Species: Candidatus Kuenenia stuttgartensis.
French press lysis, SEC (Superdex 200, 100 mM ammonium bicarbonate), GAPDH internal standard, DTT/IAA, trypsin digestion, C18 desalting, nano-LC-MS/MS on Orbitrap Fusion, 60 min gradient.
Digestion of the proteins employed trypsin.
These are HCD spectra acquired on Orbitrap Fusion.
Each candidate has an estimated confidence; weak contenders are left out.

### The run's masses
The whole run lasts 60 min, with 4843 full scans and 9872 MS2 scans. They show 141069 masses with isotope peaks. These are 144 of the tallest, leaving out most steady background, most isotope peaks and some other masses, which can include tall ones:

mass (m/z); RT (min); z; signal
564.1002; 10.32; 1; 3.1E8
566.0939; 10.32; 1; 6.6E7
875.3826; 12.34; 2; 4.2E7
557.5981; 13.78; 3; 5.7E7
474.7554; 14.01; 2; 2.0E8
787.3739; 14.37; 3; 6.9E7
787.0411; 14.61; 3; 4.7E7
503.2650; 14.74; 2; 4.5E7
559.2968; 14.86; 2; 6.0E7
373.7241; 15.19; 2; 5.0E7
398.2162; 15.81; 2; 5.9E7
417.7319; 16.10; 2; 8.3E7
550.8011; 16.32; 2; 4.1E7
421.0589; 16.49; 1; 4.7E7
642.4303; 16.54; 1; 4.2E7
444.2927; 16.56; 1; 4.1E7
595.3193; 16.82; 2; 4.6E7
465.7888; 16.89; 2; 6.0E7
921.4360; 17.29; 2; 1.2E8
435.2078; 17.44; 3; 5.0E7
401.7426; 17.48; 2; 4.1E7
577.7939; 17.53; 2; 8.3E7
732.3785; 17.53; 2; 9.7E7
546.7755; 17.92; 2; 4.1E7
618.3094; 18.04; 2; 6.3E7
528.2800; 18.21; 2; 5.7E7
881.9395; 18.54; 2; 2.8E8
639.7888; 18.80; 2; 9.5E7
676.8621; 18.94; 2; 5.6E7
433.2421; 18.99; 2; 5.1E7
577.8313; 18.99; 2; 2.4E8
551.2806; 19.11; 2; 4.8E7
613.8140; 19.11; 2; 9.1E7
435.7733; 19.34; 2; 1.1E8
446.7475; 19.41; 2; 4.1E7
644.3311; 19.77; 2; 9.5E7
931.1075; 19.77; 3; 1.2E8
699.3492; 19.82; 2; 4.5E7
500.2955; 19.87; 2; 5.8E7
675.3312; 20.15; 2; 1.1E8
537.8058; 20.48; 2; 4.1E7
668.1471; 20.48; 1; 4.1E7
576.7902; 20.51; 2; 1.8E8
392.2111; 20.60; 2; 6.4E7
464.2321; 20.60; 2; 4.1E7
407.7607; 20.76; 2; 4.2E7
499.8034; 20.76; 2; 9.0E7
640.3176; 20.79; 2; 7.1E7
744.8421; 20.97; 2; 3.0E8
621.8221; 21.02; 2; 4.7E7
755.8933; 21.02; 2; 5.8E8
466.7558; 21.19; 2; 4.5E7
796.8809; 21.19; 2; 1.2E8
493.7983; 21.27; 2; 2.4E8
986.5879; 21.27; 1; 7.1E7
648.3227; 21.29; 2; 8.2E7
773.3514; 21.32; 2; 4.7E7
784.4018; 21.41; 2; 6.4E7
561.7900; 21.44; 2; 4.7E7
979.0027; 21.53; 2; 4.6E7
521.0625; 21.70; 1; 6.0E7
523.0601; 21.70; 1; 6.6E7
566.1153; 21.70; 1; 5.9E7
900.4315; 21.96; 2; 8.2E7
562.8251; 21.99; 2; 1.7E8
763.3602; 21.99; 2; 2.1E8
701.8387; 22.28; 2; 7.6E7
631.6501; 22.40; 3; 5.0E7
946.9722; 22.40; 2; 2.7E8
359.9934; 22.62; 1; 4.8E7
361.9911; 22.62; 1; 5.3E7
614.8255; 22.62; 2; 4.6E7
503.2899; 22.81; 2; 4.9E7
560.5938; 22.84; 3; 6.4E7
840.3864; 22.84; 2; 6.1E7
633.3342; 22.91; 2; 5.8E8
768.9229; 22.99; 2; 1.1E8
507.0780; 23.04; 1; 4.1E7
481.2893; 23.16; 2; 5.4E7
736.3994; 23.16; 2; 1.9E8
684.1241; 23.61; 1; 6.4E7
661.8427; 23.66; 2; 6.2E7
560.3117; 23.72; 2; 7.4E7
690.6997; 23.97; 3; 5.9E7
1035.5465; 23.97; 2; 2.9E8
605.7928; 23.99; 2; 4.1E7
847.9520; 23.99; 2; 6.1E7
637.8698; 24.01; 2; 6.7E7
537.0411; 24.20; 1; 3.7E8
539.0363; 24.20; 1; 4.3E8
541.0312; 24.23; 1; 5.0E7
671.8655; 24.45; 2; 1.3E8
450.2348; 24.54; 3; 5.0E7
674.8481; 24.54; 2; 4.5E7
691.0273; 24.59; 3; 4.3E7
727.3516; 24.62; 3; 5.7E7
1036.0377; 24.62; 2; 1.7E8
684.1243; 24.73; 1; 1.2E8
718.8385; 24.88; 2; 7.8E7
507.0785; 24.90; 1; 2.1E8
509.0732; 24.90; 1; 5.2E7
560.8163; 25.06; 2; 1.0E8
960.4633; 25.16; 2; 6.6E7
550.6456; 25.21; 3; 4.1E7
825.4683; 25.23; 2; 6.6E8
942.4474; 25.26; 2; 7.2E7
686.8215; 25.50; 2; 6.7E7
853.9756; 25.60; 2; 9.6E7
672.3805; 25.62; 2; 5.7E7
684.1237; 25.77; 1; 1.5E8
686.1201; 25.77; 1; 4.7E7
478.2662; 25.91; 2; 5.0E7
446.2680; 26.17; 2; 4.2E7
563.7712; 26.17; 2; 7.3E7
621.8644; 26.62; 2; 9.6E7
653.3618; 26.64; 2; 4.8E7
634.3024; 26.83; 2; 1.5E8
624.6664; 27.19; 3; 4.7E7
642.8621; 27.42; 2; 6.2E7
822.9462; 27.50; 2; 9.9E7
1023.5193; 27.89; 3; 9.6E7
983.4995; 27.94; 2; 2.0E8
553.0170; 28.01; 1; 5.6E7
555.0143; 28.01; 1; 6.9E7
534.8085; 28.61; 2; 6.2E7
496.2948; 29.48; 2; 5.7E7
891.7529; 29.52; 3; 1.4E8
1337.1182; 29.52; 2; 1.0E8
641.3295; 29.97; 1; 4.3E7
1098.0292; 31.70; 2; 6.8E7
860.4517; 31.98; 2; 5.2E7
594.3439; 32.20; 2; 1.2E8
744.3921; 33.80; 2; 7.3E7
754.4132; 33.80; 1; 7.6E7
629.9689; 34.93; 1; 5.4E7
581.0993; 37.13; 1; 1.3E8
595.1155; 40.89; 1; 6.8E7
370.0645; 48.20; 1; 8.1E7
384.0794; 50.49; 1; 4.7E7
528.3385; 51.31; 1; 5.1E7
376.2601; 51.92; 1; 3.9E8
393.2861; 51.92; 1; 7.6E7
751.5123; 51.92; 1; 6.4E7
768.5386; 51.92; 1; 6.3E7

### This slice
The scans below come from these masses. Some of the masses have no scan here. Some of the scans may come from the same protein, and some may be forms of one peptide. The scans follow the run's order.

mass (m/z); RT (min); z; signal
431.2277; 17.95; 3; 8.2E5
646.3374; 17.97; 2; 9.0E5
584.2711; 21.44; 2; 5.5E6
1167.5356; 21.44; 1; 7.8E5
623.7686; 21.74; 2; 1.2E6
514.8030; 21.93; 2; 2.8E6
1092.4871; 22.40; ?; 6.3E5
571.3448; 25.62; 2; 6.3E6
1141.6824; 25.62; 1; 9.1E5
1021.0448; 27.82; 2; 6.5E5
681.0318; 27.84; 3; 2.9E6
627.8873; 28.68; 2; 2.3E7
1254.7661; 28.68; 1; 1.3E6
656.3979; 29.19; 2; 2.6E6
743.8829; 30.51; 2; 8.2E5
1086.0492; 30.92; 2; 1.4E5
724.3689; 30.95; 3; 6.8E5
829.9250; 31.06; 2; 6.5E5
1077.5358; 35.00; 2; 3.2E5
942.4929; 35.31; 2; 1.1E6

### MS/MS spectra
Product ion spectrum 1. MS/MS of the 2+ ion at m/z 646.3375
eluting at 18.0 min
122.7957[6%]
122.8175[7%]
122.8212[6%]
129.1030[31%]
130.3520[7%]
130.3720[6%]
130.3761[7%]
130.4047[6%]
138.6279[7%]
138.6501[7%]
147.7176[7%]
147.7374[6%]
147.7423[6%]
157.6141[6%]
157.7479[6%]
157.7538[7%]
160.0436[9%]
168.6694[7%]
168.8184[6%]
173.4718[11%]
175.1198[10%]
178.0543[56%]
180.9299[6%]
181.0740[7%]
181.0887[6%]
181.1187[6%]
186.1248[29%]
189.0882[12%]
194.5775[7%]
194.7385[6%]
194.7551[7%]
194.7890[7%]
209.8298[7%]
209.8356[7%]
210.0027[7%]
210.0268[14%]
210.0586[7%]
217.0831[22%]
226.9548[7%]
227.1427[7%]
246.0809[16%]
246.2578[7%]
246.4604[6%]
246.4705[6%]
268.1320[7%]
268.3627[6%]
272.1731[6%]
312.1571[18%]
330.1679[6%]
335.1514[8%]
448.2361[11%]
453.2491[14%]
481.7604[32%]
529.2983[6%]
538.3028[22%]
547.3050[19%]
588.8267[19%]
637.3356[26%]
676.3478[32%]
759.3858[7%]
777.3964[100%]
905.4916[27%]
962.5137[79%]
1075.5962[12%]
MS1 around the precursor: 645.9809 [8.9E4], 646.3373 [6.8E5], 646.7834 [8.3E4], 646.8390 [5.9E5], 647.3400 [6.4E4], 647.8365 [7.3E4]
Match: DTLGKTEVLC[+57.0215]R [almost certain, 99%]
From: DNA-directed RNA polymerase subunit beta (rpoB, Q1Q128, Kuenenia stuttgartiensis)
Peak assignments: 175.1198 -> y1 | 335.1514 -> y2 | 448.2361 -> y3 | 547.3050 -> y4 | 676.3478 -> y5 | 777.3964 -> y6 | 905.4916 -> y7 | 453.2491 -> y7^2+ | 962.5137 -> y8 | 481.7604 -> y8^2+ | 1075.5962 -> y9 | 538.3028 -> y9^2+ | 588.8267 -> y10^2+ | 217.0831 -> b2 | 330.1679 -> b3 | 759.3858 -> y6-18 | 529.2983 -> y9-18^2+ | 312.1571 -> b3-18 | 189.0882 -> a2 | 637.3356 -> parent-18^2+ | 186.1248 -> int. GK

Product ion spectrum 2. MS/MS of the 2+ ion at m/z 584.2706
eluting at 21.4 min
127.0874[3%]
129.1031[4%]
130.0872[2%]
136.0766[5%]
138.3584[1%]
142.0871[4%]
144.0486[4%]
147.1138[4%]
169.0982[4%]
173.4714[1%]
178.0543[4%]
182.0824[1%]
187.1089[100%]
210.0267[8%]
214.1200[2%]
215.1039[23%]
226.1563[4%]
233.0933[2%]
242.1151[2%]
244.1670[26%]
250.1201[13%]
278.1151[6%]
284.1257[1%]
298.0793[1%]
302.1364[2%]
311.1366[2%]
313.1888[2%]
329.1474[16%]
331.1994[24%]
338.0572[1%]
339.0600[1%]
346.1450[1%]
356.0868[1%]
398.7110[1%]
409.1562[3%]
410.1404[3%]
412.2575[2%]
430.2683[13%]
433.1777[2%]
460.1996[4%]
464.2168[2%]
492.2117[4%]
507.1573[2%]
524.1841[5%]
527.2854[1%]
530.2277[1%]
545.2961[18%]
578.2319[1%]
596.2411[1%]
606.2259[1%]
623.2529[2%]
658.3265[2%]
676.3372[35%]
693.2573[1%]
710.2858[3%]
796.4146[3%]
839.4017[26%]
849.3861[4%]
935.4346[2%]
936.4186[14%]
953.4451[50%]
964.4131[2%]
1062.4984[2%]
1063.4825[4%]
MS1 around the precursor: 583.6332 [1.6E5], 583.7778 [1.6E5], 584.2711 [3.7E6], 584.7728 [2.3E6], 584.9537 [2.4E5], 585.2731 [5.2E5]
Match: DVNYMDVSPK [almost certain, 99%]
From: DNA-directed RNA polymerase subunit beta (rpoB, Q1Q128, Kuenenia stuttgartiensis)
Peak assignments: 147.1138 -> y1 | 244.1670 -> y2 | 331.1994 -> y3 | 430.2683 -> y4 | 545.2961 -> y5 | 676.3372 -> y6 | 839.4017 -> y7 | 953.4451 -> y8 | 215.1039 -> b2 | 329.1474 -> b3 | 492.2117 -> b4 | 623.2529 -> b5 | 129.1031 -> y1-18 | 130.0872 -> y1-17 | 226.1563 -> y2-18 | 313.1888 -> y3-18 | 412.2575 -> y4-18 | 527.2854 -> y5-18 | 658.3265 -> y6-18 | 935.4346 -> y8-18 | 936.4186 -> y8-17 | 311.1366 -> b3-18 | 606.2259 -> b5-17 | 187.1089 -> a2 | 464.2168 -> a4 | 214.1200 -> int. VN | 250.1201 -> int. NY-28 | 278.1151 -> int. NY | 284.1257 -> int. DVS-18 | 302.1364 -> int. DVS | 346.1450 -> int. MDV | 409.1562 -> int. NYM | 410.1404 -> int. YMD | 433.1777 -> int. MDVS | 524.1841 -> int. NYMD | 136.0766 -> Imm-Y

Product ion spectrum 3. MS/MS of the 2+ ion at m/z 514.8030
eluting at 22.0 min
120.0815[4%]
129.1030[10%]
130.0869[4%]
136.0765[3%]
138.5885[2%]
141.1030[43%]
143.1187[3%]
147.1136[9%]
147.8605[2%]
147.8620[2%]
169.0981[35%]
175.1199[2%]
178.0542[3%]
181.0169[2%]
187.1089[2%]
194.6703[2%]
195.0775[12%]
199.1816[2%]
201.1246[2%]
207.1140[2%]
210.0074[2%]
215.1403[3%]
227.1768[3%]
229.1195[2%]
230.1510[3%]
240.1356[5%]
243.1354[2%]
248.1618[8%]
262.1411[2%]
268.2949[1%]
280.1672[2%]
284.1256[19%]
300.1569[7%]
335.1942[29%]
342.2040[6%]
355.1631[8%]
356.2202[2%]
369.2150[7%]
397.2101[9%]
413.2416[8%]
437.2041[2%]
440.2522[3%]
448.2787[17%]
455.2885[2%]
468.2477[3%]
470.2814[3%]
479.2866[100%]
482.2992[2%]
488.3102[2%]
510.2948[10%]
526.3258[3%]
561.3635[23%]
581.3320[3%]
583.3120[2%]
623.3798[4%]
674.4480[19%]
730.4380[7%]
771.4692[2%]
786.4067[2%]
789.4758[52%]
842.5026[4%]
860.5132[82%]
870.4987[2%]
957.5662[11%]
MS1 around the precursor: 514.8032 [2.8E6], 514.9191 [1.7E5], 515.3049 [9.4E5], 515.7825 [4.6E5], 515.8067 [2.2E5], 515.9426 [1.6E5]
Match: APADILISTK [almost certain, 99%]
From: DNA-directed RNA polymerase subunit beta (rpoB, Q1Q128, Kuenenia stuttgartiensis)
Peak assignments: 147.1136 -> y1 | 248.1618 -> y2 | 335.1942 -> y3 | 448.2787 -> y4 | 561.3635 -> y5 | 674.4480 -> y6 | 789.4758 -> y7 | 860.5132 -> y8 | 957.5662 -> y9 | 479.2866 -> y9^2+ | 169.0981 -> b2 | 240.1356 -> b3 | 355.1631 -> b4 | 468.2477 -> b5 | 581.3320 -> b6 | 129.1030 -> y1-18 | 130.0869 -> y1-17 | 230.1510 -> y2-18 | 771.4692 -> y7-18 | 842.5026 -> y8-18 | 470.2814 -> y9-18^2+ | 141.1030 -> a2 | 440.2522 -> a5 | 199.1816 -> int. IL-28 | 201.1246 -> int. IS | 227.1768 -> int. IL | 229.1195 -> int. DI | 284.1256 -> int. PAD | 300.1569 -> int. ADI | 342.2040 -> int. DIL | 397.2101 -> int. PADI | 413.2416 -> int. ADIL | 455.2885 -> int. DILI | 510.2948 -> int. PADIL | 623.3798 -> int. PADILI

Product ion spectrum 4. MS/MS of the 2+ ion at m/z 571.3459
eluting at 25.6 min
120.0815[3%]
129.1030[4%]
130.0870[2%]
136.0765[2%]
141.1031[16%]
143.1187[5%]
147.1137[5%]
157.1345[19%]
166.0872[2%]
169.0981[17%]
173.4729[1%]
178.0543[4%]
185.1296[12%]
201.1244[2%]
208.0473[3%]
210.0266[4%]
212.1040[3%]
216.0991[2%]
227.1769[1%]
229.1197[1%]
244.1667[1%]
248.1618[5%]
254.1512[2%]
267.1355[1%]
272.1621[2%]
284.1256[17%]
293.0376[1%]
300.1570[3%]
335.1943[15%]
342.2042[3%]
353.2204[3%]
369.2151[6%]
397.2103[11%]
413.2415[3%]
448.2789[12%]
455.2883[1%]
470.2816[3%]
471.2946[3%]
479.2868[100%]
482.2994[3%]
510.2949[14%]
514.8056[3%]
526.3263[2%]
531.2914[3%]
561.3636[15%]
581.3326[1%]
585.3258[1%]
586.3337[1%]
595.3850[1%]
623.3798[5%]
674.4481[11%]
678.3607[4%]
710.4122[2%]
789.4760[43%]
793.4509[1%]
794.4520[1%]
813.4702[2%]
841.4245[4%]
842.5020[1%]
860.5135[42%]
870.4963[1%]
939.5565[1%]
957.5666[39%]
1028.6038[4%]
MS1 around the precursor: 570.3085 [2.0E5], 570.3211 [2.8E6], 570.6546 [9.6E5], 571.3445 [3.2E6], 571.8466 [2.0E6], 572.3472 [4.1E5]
Relative to scan 3, the neutral mass is about 113.09 Da heavier. The peaks in common include that scan's y3, y4, y5, y6, y7, y8, y9 and y9^2+. Moved by the same mass: scan 3's b3 to 353.2204 (b4 here), b5 to 581.3326 (b6 here).
Match: IAPADILISTK [almost certain, 99%]
From: DNA-directed RNA polymerase subunit beta (rpoB, Q1Q128, Kuenenia stuttgartiensis)
Peak assignments: 147.1137 -> y1 | 248.1618 -> y2 | 335.1943 -> y3 | 448.2789 -> y4 | 561.3636 -> y5 | 674.4481 -> y6 | 789.4760 -> y7 | 860.5135 -> y8 | 957.5666 -> y9 | 479.2868 -> y9^2+ | 1028.6038 -> y10 | 514.8056 -> y10^2+ | 185.1296 -> b2 | 353.2204 -> b4 | 581.3326 -> b6 | 129.1030 -> y1-18 | 130.0870 -> y1-17 | 842.5020 -> y8-18 | 939.5565 -> y9-18 | 470.2816 -> y9-18^2+ | 157.1345 -> a2 | 141.1031 -> int. AP-28 | 169.0981 -> int. AP | 201.1244 -> int. IS | 227.1769 -> int. IL | 229.1197 -> int. DI | 284.1256 -> int. PAD | 300.1570 -> int. ADI | 342.2042 -> int. DIL | 397.2103 -> int. PADI | 413.2415 -> int. ADIL | 455.2883 -> int. DILI | 510.2949 -> int. PADIL | 623.3798 -> int. PADILI

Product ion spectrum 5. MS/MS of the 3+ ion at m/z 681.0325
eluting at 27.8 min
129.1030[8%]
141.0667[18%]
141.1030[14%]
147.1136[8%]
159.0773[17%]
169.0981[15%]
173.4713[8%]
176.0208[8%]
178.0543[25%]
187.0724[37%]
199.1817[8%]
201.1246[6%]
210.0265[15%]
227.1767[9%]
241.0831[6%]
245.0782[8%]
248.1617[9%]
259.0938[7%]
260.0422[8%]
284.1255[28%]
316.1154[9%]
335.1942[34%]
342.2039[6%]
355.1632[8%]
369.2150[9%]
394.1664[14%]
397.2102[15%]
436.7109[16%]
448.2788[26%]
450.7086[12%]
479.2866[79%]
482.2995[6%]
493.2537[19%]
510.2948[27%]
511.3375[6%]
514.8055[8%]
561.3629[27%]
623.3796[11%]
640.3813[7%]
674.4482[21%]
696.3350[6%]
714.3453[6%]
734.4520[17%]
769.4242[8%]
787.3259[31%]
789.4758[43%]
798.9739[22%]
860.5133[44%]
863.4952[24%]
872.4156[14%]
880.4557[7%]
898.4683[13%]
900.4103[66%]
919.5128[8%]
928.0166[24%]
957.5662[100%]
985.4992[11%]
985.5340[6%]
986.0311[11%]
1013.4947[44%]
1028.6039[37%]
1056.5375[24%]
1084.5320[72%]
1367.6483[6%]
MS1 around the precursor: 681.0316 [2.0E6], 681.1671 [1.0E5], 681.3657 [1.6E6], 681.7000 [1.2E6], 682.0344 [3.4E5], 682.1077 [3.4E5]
Against scan 4, the neutral mass is about 899.40 Da heavier. Shared peaks include scan 4's y5, y6, y7, y8, y9, y9^2+, y10 and y10^2+. Shifted by that mass: that scan's b2 to 1084.5320 (b10 here).
Match: ADEEEGRLIAPADILISTK [almost certain, 99%]
From: DNA-directed RNA polymerase subunit beta (rpoB, Q1Q128, Kuenenia stuttgartiensis)
Peak assignments: 147.1136 -> y1 | 248.1617 -> y2 | 335.1942 -> y3 | 448.2788 -> y4 | 561.3629 -> y5 | 674.4482 -> y6 | 789.4758 -> y7 | 860.5133 -> y8 | 957.5662 -> y9 | 479.2866 -> y9^2+ | 1028.6039 -> y10 | 514.8055 -> y10^2+ | 734.4520 -> y14^2+ | 798.9739 -> y15^2+ | 863.4952 -> y16^2+ | 928.0166 -> y17^2+ | 985.5340 -> y18^2+ | 187.0724 -> b2 | 316.1154 -> b3 | 787.3259 -> b7 | 394.1664 -> b7^2+ | 900.4103 -> b8 | 450.7086 -> b8^2+ | 1013.4947 -> b9 | 1084.5320 -> b10 | 1367.6483 -> b13 | 129.1030 -> y1-18 | 159.0773 -> a2 | 872.4156 -> a8 | 985.4992 -> a9 | 1056.5375 -> a10 | 141.1030 -> int. AP-28 | 169.0981 -> int. AP | 199.1817 -> int. LI-28 | 201.1246 -> int. IS | 227.1767 -> int. LI | 241.0831 -> int. EE-18 | 245.0782 -> int. DE | 259.0938 -> int. EE | 284.1255 -> int. PAD | 342.2039 -> int. DIL | 355.1632 -> int. APAD | 397.2102 -> int. PADI | 510.2948 -> int. PADIL | 623.3796 -> int. PADILI | 986.0311 -> y18^2+ 13C

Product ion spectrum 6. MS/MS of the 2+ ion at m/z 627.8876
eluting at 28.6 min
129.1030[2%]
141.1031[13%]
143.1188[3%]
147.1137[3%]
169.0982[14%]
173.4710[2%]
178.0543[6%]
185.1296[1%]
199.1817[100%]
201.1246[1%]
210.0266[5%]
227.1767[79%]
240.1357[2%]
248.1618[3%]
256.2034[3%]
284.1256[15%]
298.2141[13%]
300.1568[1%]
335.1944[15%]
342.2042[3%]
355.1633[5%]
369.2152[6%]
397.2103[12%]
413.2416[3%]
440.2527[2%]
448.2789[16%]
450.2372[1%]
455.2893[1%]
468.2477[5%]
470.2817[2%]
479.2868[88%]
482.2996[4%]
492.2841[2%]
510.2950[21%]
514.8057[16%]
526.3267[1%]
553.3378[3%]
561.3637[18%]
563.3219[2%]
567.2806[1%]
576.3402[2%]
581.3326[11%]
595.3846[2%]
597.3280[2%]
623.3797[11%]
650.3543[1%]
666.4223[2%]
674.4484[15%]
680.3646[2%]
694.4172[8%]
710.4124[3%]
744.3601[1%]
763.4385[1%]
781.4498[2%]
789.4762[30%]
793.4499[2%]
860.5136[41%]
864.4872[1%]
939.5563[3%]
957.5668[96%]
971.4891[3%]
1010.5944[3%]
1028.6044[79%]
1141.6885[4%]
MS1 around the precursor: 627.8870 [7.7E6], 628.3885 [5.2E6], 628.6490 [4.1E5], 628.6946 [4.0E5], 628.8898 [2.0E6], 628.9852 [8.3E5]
Against scan 4, the neutral mass is about 113.08 Da heavier. Recurring here: scan 4's y5, y6, y7, y8, y9, y9^2+, y10 and y10^2+. Shifted by that mass: that scan's b2 to 298.2141 (b3 here), b6 to 694.4172 (b7 here).
Match: LIAPADILISTK [almost certain, 99%]
From: DNA-directed RNA polymerase subunit beta (rpoB, Q1Q128, Kuenenia stuttgartiensis)
Peak assignments: 147.1137 -> y1 | 248.1618 -> y2 | 335.1944 -> y3 | 448.2789 -> y4 | 561.3637 -> y5 | 674.4484 -> y6 | 789.4762 -> y7 | 860.5136 -> y8 | 957.5668 -> y9 | 479.2868 -> y9^2+ | 1028.6044 -> y10 | 514.8057 -> y10^2+ | 1141.6885 -> y11 | 227.1767 -> b2 | 298.2141 -> b3 | 581.3326 -> b6 | 694.4172 -> b7 | 129.1030 -> y1-18 | 939.5563 -> y9-18 | 470.2817 -> y9-18^2+ | 1010.5944 -> y10-18 | 563.3219 -> b6-18 | 199.1817 -> a2 | 553.3378 -> a6 | 666.4223 -> a7 | 141.1031 -> int. AP-28 | 169.0982 -> int. AP | 185.1296 -> int. IA | 201.1246 -> int. IS | 240.1357 -> int. APA | 284.1256 -> int. PAD | 300.1568 -> int. ADI | 342.2042 -> int. DIL | 355.1633 -> int. APAD | 397.2103 -> int. PADI | 413.2416 -> int. ADIL | 455.2893 -> int. DILI | 510.2950 -> int. PADIL | 623.3797 -> int. PADILI

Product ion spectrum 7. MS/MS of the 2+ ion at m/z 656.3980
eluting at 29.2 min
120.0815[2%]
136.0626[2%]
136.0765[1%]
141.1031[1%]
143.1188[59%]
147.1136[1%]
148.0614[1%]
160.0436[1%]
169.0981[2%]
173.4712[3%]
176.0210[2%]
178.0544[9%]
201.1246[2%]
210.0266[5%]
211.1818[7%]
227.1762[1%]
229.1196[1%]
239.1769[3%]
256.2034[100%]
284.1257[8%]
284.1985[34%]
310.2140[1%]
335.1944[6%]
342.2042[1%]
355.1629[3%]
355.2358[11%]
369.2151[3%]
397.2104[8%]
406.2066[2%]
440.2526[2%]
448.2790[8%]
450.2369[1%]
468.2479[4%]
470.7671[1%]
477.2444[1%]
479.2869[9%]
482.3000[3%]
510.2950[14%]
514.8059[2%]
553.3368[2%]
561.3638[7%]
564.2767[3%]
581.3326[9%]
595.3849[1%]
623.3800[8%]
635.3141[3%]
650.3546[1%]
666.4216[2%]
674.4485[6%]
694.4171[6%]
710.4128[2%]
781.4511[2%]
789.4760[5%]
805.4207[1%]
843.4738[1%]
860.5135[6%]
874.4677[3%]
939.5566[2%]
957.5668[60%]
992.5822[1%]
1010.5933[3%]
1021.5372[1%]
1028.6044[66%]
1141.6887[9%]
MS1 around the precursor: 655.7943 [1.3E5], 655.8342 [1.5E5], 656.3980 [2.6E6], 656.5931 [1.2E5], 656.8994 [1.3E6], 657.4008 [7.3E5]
Relative to scan 6, the neutral mass is about 57.02 Da heavier. The peaks in common include scan 6's y6, y7, y8, y9, y9^2+, y10, y10^2+ and y11. Shifted by that mass: that scan's b2 to 284.1985, b3 to 355.2358.
Match: [+57.0215]-LIAPADILISTK [more likely than not, 80%]
From: DNA-directed RNA polymerase subunit beta (rpoB, Q1Q128, Kuenenia stuttgartiensis), if the peptide is right
Peak assignments: 147.1136 -> y1 | 335.1944 -> y3 | 448.2790 -> y4 | 561.3638 -> y5 | 674.4485 -> y6 | 789.4760 -> y7 | 860.5135 -> y8 | 957.5668 -> y9 | 479.2869 -> y9^2+ | 1028.6044 -> y10 | 514.8059 -> y10^2+ | 1141.6887 -> y11 | 284.1985 -> b2 | 355.2358 -> b3 | 939.5566 -> y9-18 | 1010.5933 -> y10-18 | 143.1188 -> a1 | 256.2034 -> a2 | 141.1031 -> int. AP-28 | 169.0981 -> int. AP | 201.1246 -> int. IS | 227.1762 -> int. IL | 229.1196 -> int. DI | 284.1257 -> int. PAD | 342.2042 -> int. DIL | 355.1629 -> int. APAD | 397.2104 -> int. PADI | 510.2950 -> int. PADIL | 623.3800 -> int. PADILI

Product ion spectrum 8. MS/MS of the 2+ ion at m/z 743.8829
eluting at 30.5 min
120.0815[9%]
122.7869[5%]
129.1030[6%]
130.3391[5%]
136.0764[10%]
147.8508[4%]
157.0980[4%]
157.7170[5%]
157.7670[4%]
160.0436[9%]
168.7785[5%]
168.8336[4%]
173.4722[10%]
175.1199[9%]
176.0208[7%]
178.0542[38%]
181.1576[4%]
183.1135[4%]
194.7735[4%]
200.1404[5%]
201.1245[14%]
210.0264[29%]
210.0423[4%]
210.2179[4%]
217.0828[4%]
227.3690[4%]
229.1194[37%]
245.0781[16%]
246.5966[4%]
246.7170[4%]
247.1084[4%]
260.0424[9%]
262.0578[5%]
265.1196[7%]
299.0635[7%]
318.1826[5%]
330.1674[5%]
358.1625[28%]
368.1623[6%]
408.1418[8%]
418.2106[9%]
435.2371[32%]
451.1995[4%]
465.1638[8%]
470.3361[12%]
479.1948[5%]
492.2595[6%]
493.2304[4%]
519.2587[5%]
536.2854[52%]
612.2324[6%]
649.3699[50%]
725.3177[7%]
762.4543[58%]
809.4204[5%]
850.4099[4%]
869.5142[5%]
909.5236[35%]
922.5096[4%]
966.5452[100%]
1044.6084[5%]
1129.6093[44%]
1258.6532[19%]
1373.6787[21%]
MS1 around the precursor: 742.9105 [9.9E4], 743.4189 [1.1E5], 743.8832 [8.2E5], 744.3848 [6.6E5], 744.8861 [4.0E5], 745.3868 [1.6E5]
Match: IDEYGFLITPYR [almost certain, 99%]
From: DNA-directed RNA polymerase subunit beta (rpoB, Q1Q128, Kuenenia stuttgartiensis)
Peak assignments: 175.1199 -> y1 | 435.2371 -> y3 | 536.2854 -> y4 | 649.3699 -> y5 | 762.4543 -> y6 | 909.5236 -> y7 | 966.5452 -> y8 | 1129.6093 -> y9 | 1258.6532 -> y10 | 1373.6787 -> y11 | 229.1194 -> b2 | 358.1625 -> b3 | 725.3177 -> b6 | 418.2106 -> y3-17 | 519.2587 -> y4-17 | 201.1245 -> a2 | 330.1674 -> a3 | 217.0828 -> int. DE-28 | 245.0781 -> int. DE | 318.1826 -> int. GFL | 368.1623 -> int. YGF | 408.1418 -> int. DEY | 465.1638 -> int. DEYG | 120.0815 -> Imm-F | 136.0764 -> Imm-Y

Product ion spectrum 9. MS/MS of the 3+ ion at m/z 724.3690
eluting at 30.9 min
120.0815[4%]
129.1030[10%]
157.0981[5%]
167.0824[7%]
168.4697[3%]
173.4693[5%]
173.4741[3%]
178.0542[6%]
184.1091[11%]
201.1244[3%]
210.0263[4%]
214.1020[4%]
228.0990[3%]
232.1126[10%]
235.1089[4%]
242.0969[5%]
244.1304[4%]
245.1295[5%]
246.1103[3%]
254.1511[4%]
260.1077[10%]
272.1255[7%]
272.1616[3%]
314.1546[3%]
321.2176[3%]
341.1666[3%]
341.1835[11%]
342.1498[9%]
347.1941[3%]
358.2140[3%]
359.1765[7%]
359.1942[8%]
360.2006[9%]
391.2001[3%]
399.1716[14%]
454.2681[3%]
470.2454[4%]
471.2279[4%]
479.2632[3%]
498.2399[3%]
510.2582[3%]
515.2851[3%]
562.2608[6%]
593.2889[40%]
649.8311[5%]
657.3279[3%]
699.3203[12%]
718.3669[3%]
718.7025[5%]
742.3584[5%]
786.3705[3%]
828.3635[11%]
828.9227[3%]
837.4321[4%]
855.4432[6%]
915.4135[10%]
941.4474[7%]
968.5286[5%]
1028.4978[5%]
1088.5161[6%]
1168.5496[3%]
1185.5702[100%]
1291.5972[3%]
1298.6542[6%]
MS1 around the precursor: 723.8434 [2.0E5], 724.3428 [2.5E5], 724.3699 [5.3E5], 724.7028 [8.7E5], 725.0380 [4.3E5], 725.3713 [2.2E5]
Match: QMVGVSASLIPFLEHSDANR [almost certain, 99%]
From: DNA-directed RNA polymerase subunit beta (rpoB, Q1Q128, Kuenenia stuttgartiensis)
Peak assignments: 360.2006 -> y3 | 562.2608 -> y5 | 699.3203 -> y6 | 828.3635 -> y7 | 941.4474 -> y8 | 471.2279 -> y8^2+ | 1088.5161 -> y9 | 1185.5702 -> y10 | 593.2889 -> y10^2+ | 1298.6542 -> y11 | 649.8311 -> y11^2+ | 828.9227 -> y15^2+ | 260.1077 -> b2 | 359.1765 -> b3 | 1168.5496 -> y10-17 | 242.0969 -> b2-18 | 341.1666 -> b3-18 | 342.1498 -> b3-17 | 399.1716 -> b4-17 | 498.2399 -> b5-17 | 742.3584 -> b8-18 | 855.4432 -> b9-18 | 968.5286 -> b10-18 | 232.1126 -> a2 | 718.3669 -> parent-18^3+ | 718.7025 -> parent-17^3+ | 129.1030 -> int. VG-28 | 157.0981 -> int. VG | 201.1244 -> int. SL | 228.0990 -> int. SAS-18 | 244.1304 -> int. GVS | 245.1295 -> int. PF | 246.1103 -> int. SAS | 254.1511 -> int. ASL-18 | 272.1616 -> int. ASL | 358.2140 -> int. IPF | 359.1942 -> int. SASL | 120.0815 -> Imm-F

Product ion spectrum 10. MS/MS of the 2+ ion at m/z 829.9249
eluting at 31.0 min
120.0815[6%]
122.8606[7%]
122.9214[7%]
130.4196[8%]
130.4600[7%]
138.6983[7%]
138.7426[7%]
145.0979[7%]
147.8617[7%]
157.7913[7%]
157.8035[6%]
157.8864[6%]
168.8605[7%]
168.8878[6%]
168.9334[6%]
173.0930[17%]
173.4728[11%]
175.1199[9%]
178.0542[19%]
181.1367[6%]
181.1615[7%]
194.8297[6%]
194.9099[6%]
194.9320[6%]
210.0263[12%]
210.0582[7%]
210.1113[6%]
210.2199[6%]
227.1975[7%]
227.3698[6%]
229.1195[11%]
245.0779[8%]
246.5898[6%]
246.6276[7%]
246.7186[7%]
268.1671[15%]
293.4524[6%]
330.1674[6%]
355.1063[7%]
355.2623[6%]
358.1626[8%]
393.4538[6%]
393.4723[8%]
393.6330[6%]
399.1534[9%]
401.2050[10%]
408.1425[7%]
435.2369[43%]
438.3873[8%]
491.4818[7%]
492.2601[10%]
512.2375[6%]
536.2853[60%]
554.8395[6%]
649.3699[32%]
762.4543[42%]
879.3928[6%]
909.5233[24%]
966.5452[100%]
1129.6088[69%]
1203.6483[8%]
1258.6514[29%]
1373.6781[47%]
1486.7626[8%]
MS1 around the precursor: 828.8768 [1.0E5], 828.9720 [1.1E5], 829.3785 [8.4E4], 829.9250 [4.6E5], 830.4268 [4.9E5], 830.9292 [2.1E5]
Compared with scan 8, this peptide measures about 172.08 Da heavier. Recurring here: that scan's y4, y5, y6, y7, y8, y9, y10 and y11. Shifted by that mass: scan 8's b2 to 401.2050 (b4 here).
Match: ATIDEYGFLITPYR [almost certain, 99%]
From: DNA-directed RNA polymerase subunit beta (rpoB, Q1Q128, Kuenenia stuttgartiensis)
Peak assignments: 175.1199 -> y1 | 435.2369 -> y3 | 536.2853 -> y4 | 649.3699 -> y5 | 762.4543 -> y6 | 909.5233 -> y7 | 966.5452 -> y8 | 1129.6088 -> y9 | 1258.6514 -> y10 | 1373.6781 -> y11 | 1486.7626 -> y12 | 173.0930 -> b2 | 401.2050 -> b4 | 268.1671 -> b3-18 | 512.2375 -> b5-18 | 879.3928 -> b8-18 | 145.0979 -> a2 | 229.1195 -> int. ID | 245.0779 -> int. DE | 330.1674 -> int. TID | 358.1626 -> int. IDE | 408.1425 -> int. DEY | 120.0815 -> Imm-F

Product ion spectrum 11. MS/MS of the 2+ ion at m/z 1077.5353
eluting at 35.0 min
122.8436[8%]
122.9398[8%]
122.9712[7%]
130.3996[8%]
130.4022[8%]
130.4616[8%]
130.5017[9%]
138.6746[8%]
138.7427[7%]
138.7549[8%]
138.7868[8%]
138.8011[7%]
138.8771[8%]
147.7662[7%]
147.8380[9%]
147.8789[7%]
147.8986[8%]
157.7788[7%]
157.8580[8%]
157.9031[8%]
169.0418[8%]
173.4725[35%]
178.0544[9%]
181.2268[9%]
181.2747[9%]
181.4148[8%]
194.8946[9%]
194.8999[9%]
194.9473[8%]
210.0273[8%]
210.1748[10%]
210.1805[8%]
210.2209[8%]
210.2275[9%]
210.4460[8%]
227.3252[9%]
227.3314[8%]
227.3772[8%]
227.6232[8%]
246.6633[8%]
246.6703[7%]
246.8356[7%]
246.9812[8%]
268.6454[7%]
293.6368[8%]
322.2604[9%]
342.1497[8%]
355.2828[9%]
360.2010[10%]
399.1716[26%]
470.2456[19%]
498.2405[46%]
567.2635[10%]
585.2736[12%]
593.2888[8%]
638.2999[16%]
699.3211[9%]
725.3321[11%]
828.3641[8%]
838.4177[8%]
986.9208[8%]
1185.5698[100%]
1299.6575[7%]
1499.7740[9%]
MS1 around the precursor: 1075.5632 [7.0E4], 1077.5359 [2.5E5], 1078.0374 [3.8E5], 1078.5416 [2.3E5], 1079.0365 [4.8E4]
Against scan 9, the neutral mass is about 17.03 Da lighter. Recurring here: scan 9's y3, y6, y7, y10 and y10^2+. Shifted by that mass: that scan's b3 to 342.1497.
Match: [-17.0265]-QMVGVSASLIPFLEHSDANR [highly likely, 90%]
From: DNA-directed RNA polymerase subunit beta (rpoB, Q1Q128, Kuenenia stuttgartiensis)
Peak assignments: 360.2010 -> y3 | 699.3211 -> y6 | 828.3641 -> y7 | 1185.5698 -> y10 | 593.2888 -> y10^2+ | 342.1497 -> b3 | 399.1716 -> b4 | 498.2405 -> b5 | 585.2736 -> b6 | 567.2635 -> b6-18 | 638.2999 -> b7-18 | 725.3321 -> b8-18 | 838.4177 -> b9-18 | 470.2456 -> a5

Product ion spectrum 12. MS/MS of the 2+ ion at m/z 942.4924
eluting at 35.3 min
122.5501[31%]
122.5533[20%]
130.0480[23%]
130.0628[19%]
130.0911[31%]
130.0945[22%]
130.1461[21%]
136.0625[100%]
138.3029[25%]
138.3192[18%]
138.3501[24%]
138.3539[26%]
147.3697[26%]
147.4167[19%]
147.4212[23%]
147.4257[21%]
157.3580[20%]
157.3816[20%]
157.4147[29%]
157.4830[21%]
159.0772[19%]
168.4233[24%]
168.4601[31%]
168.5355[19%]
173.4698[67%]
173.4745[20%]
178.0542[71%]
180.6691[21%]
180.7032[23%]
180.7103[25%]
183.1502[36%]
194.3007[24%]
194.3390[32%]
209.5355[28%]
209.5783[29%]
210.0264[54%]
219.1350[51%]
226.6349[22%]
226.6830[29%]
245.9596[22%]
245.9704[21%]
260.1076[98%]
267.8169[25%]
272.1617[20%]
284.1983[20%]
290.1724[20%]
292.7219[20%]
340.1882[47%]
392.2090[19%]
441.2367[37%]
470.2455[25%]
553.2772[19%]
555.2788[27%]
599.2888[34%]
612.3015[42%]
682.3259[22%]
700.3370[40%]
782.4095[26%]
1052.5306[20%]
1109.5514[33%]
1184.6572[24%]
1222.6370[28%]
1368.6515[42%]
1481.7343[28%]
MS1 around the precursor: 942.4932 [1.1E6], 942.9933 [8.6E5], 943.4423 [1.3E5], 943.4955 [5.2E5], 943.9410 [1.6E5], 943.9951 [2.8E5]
Match: VC[+57.0215]PIETPEGTNIGLIASL [highly likely, 90%]
From: DNA-directed RNA polymerase subunit beta (rpoB, Q1Q128, Kuenenia stuttgartiensis)
Peak assignments: 219.1350 -> y2 | 290.1724 -> y3 | 1184.6572 -> y12 | 260.1076 -> b2 | 470.2455 -> b4 | 599.2888 -> b5 | 700.3370 -> b6 | 1368.6515 -> b13 | 1481.7343 -> b14 | 272.1617 -> y3-18 | 682.3259 -> b6-18 | 284.1983 -> int. IGL | 340.1882 -> int. PIE | 441.2367 -> int. PIET | 612.3015 -> int. PEGTNI

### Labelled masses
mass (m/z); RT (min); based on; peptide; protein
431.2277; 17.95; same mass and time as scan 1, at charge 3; DTLGKTEVLC[+57.0215]R; rpoB
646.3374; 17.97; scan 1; DTLGKTEVLC[+57.0215]R; rpoB
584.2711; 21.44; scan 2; DVNYMDVSPK; rpoB
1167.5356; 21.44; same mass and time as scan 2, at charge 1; DVNYMDVSPK; rpoB
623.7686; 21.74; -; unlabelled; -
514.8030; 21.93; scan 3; APADILISTK; rpoB
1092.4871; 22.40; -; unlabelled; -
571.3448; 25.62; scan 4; IAPADILISTK; rpoB
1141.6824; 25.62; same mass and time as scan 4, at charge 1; IAPADILISTK; rpoB
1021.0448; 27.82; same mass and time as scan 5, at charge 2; ADEEEGRLIAPADILISTK; rpoB
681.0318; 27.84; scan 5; ADEEEGRLIAPADILISTK; rpoB
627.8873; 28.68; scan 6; LIAPADILISTK; rpoB
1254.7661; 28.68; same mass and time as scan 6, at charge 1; LIAPADILISTK; rpoB
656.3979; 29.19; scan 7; [+57.0215]-LIAPADILISTK (uncertain); rpoB, if the peptide is right
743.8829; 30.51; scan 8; IDEYGFLITPYR; rpoB
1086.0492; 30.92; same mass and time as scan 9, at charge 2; QMVGVSASLIPFLEHSDANR; rpoB
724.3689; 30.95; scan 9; QMVGVSASLIPFLEHSDANR; rpoB
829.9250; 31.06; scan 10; ATIDEYGFLITPYR; rpoB
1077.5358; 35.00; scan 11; [-17.0265]-QMVGVSASLIPFLEHSDANR; rpoB
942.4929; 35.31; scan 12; VC[+57.0215]PIETPEGTNIGLIASL; rpoB

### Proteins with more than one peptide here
- Scans 1, 2, 3, 4, 5, 6, 8, 9, 10, 11 and 12: 10 peptides of DNA-directed RNA polymerase subunit beta (rpoB, Q1Q128, Kuenenia stuttgartiensis). These scans cover residues 490-507, 511-524, 540-569 and 581-610 of its 1230 residues. Scan 7 may belong here too.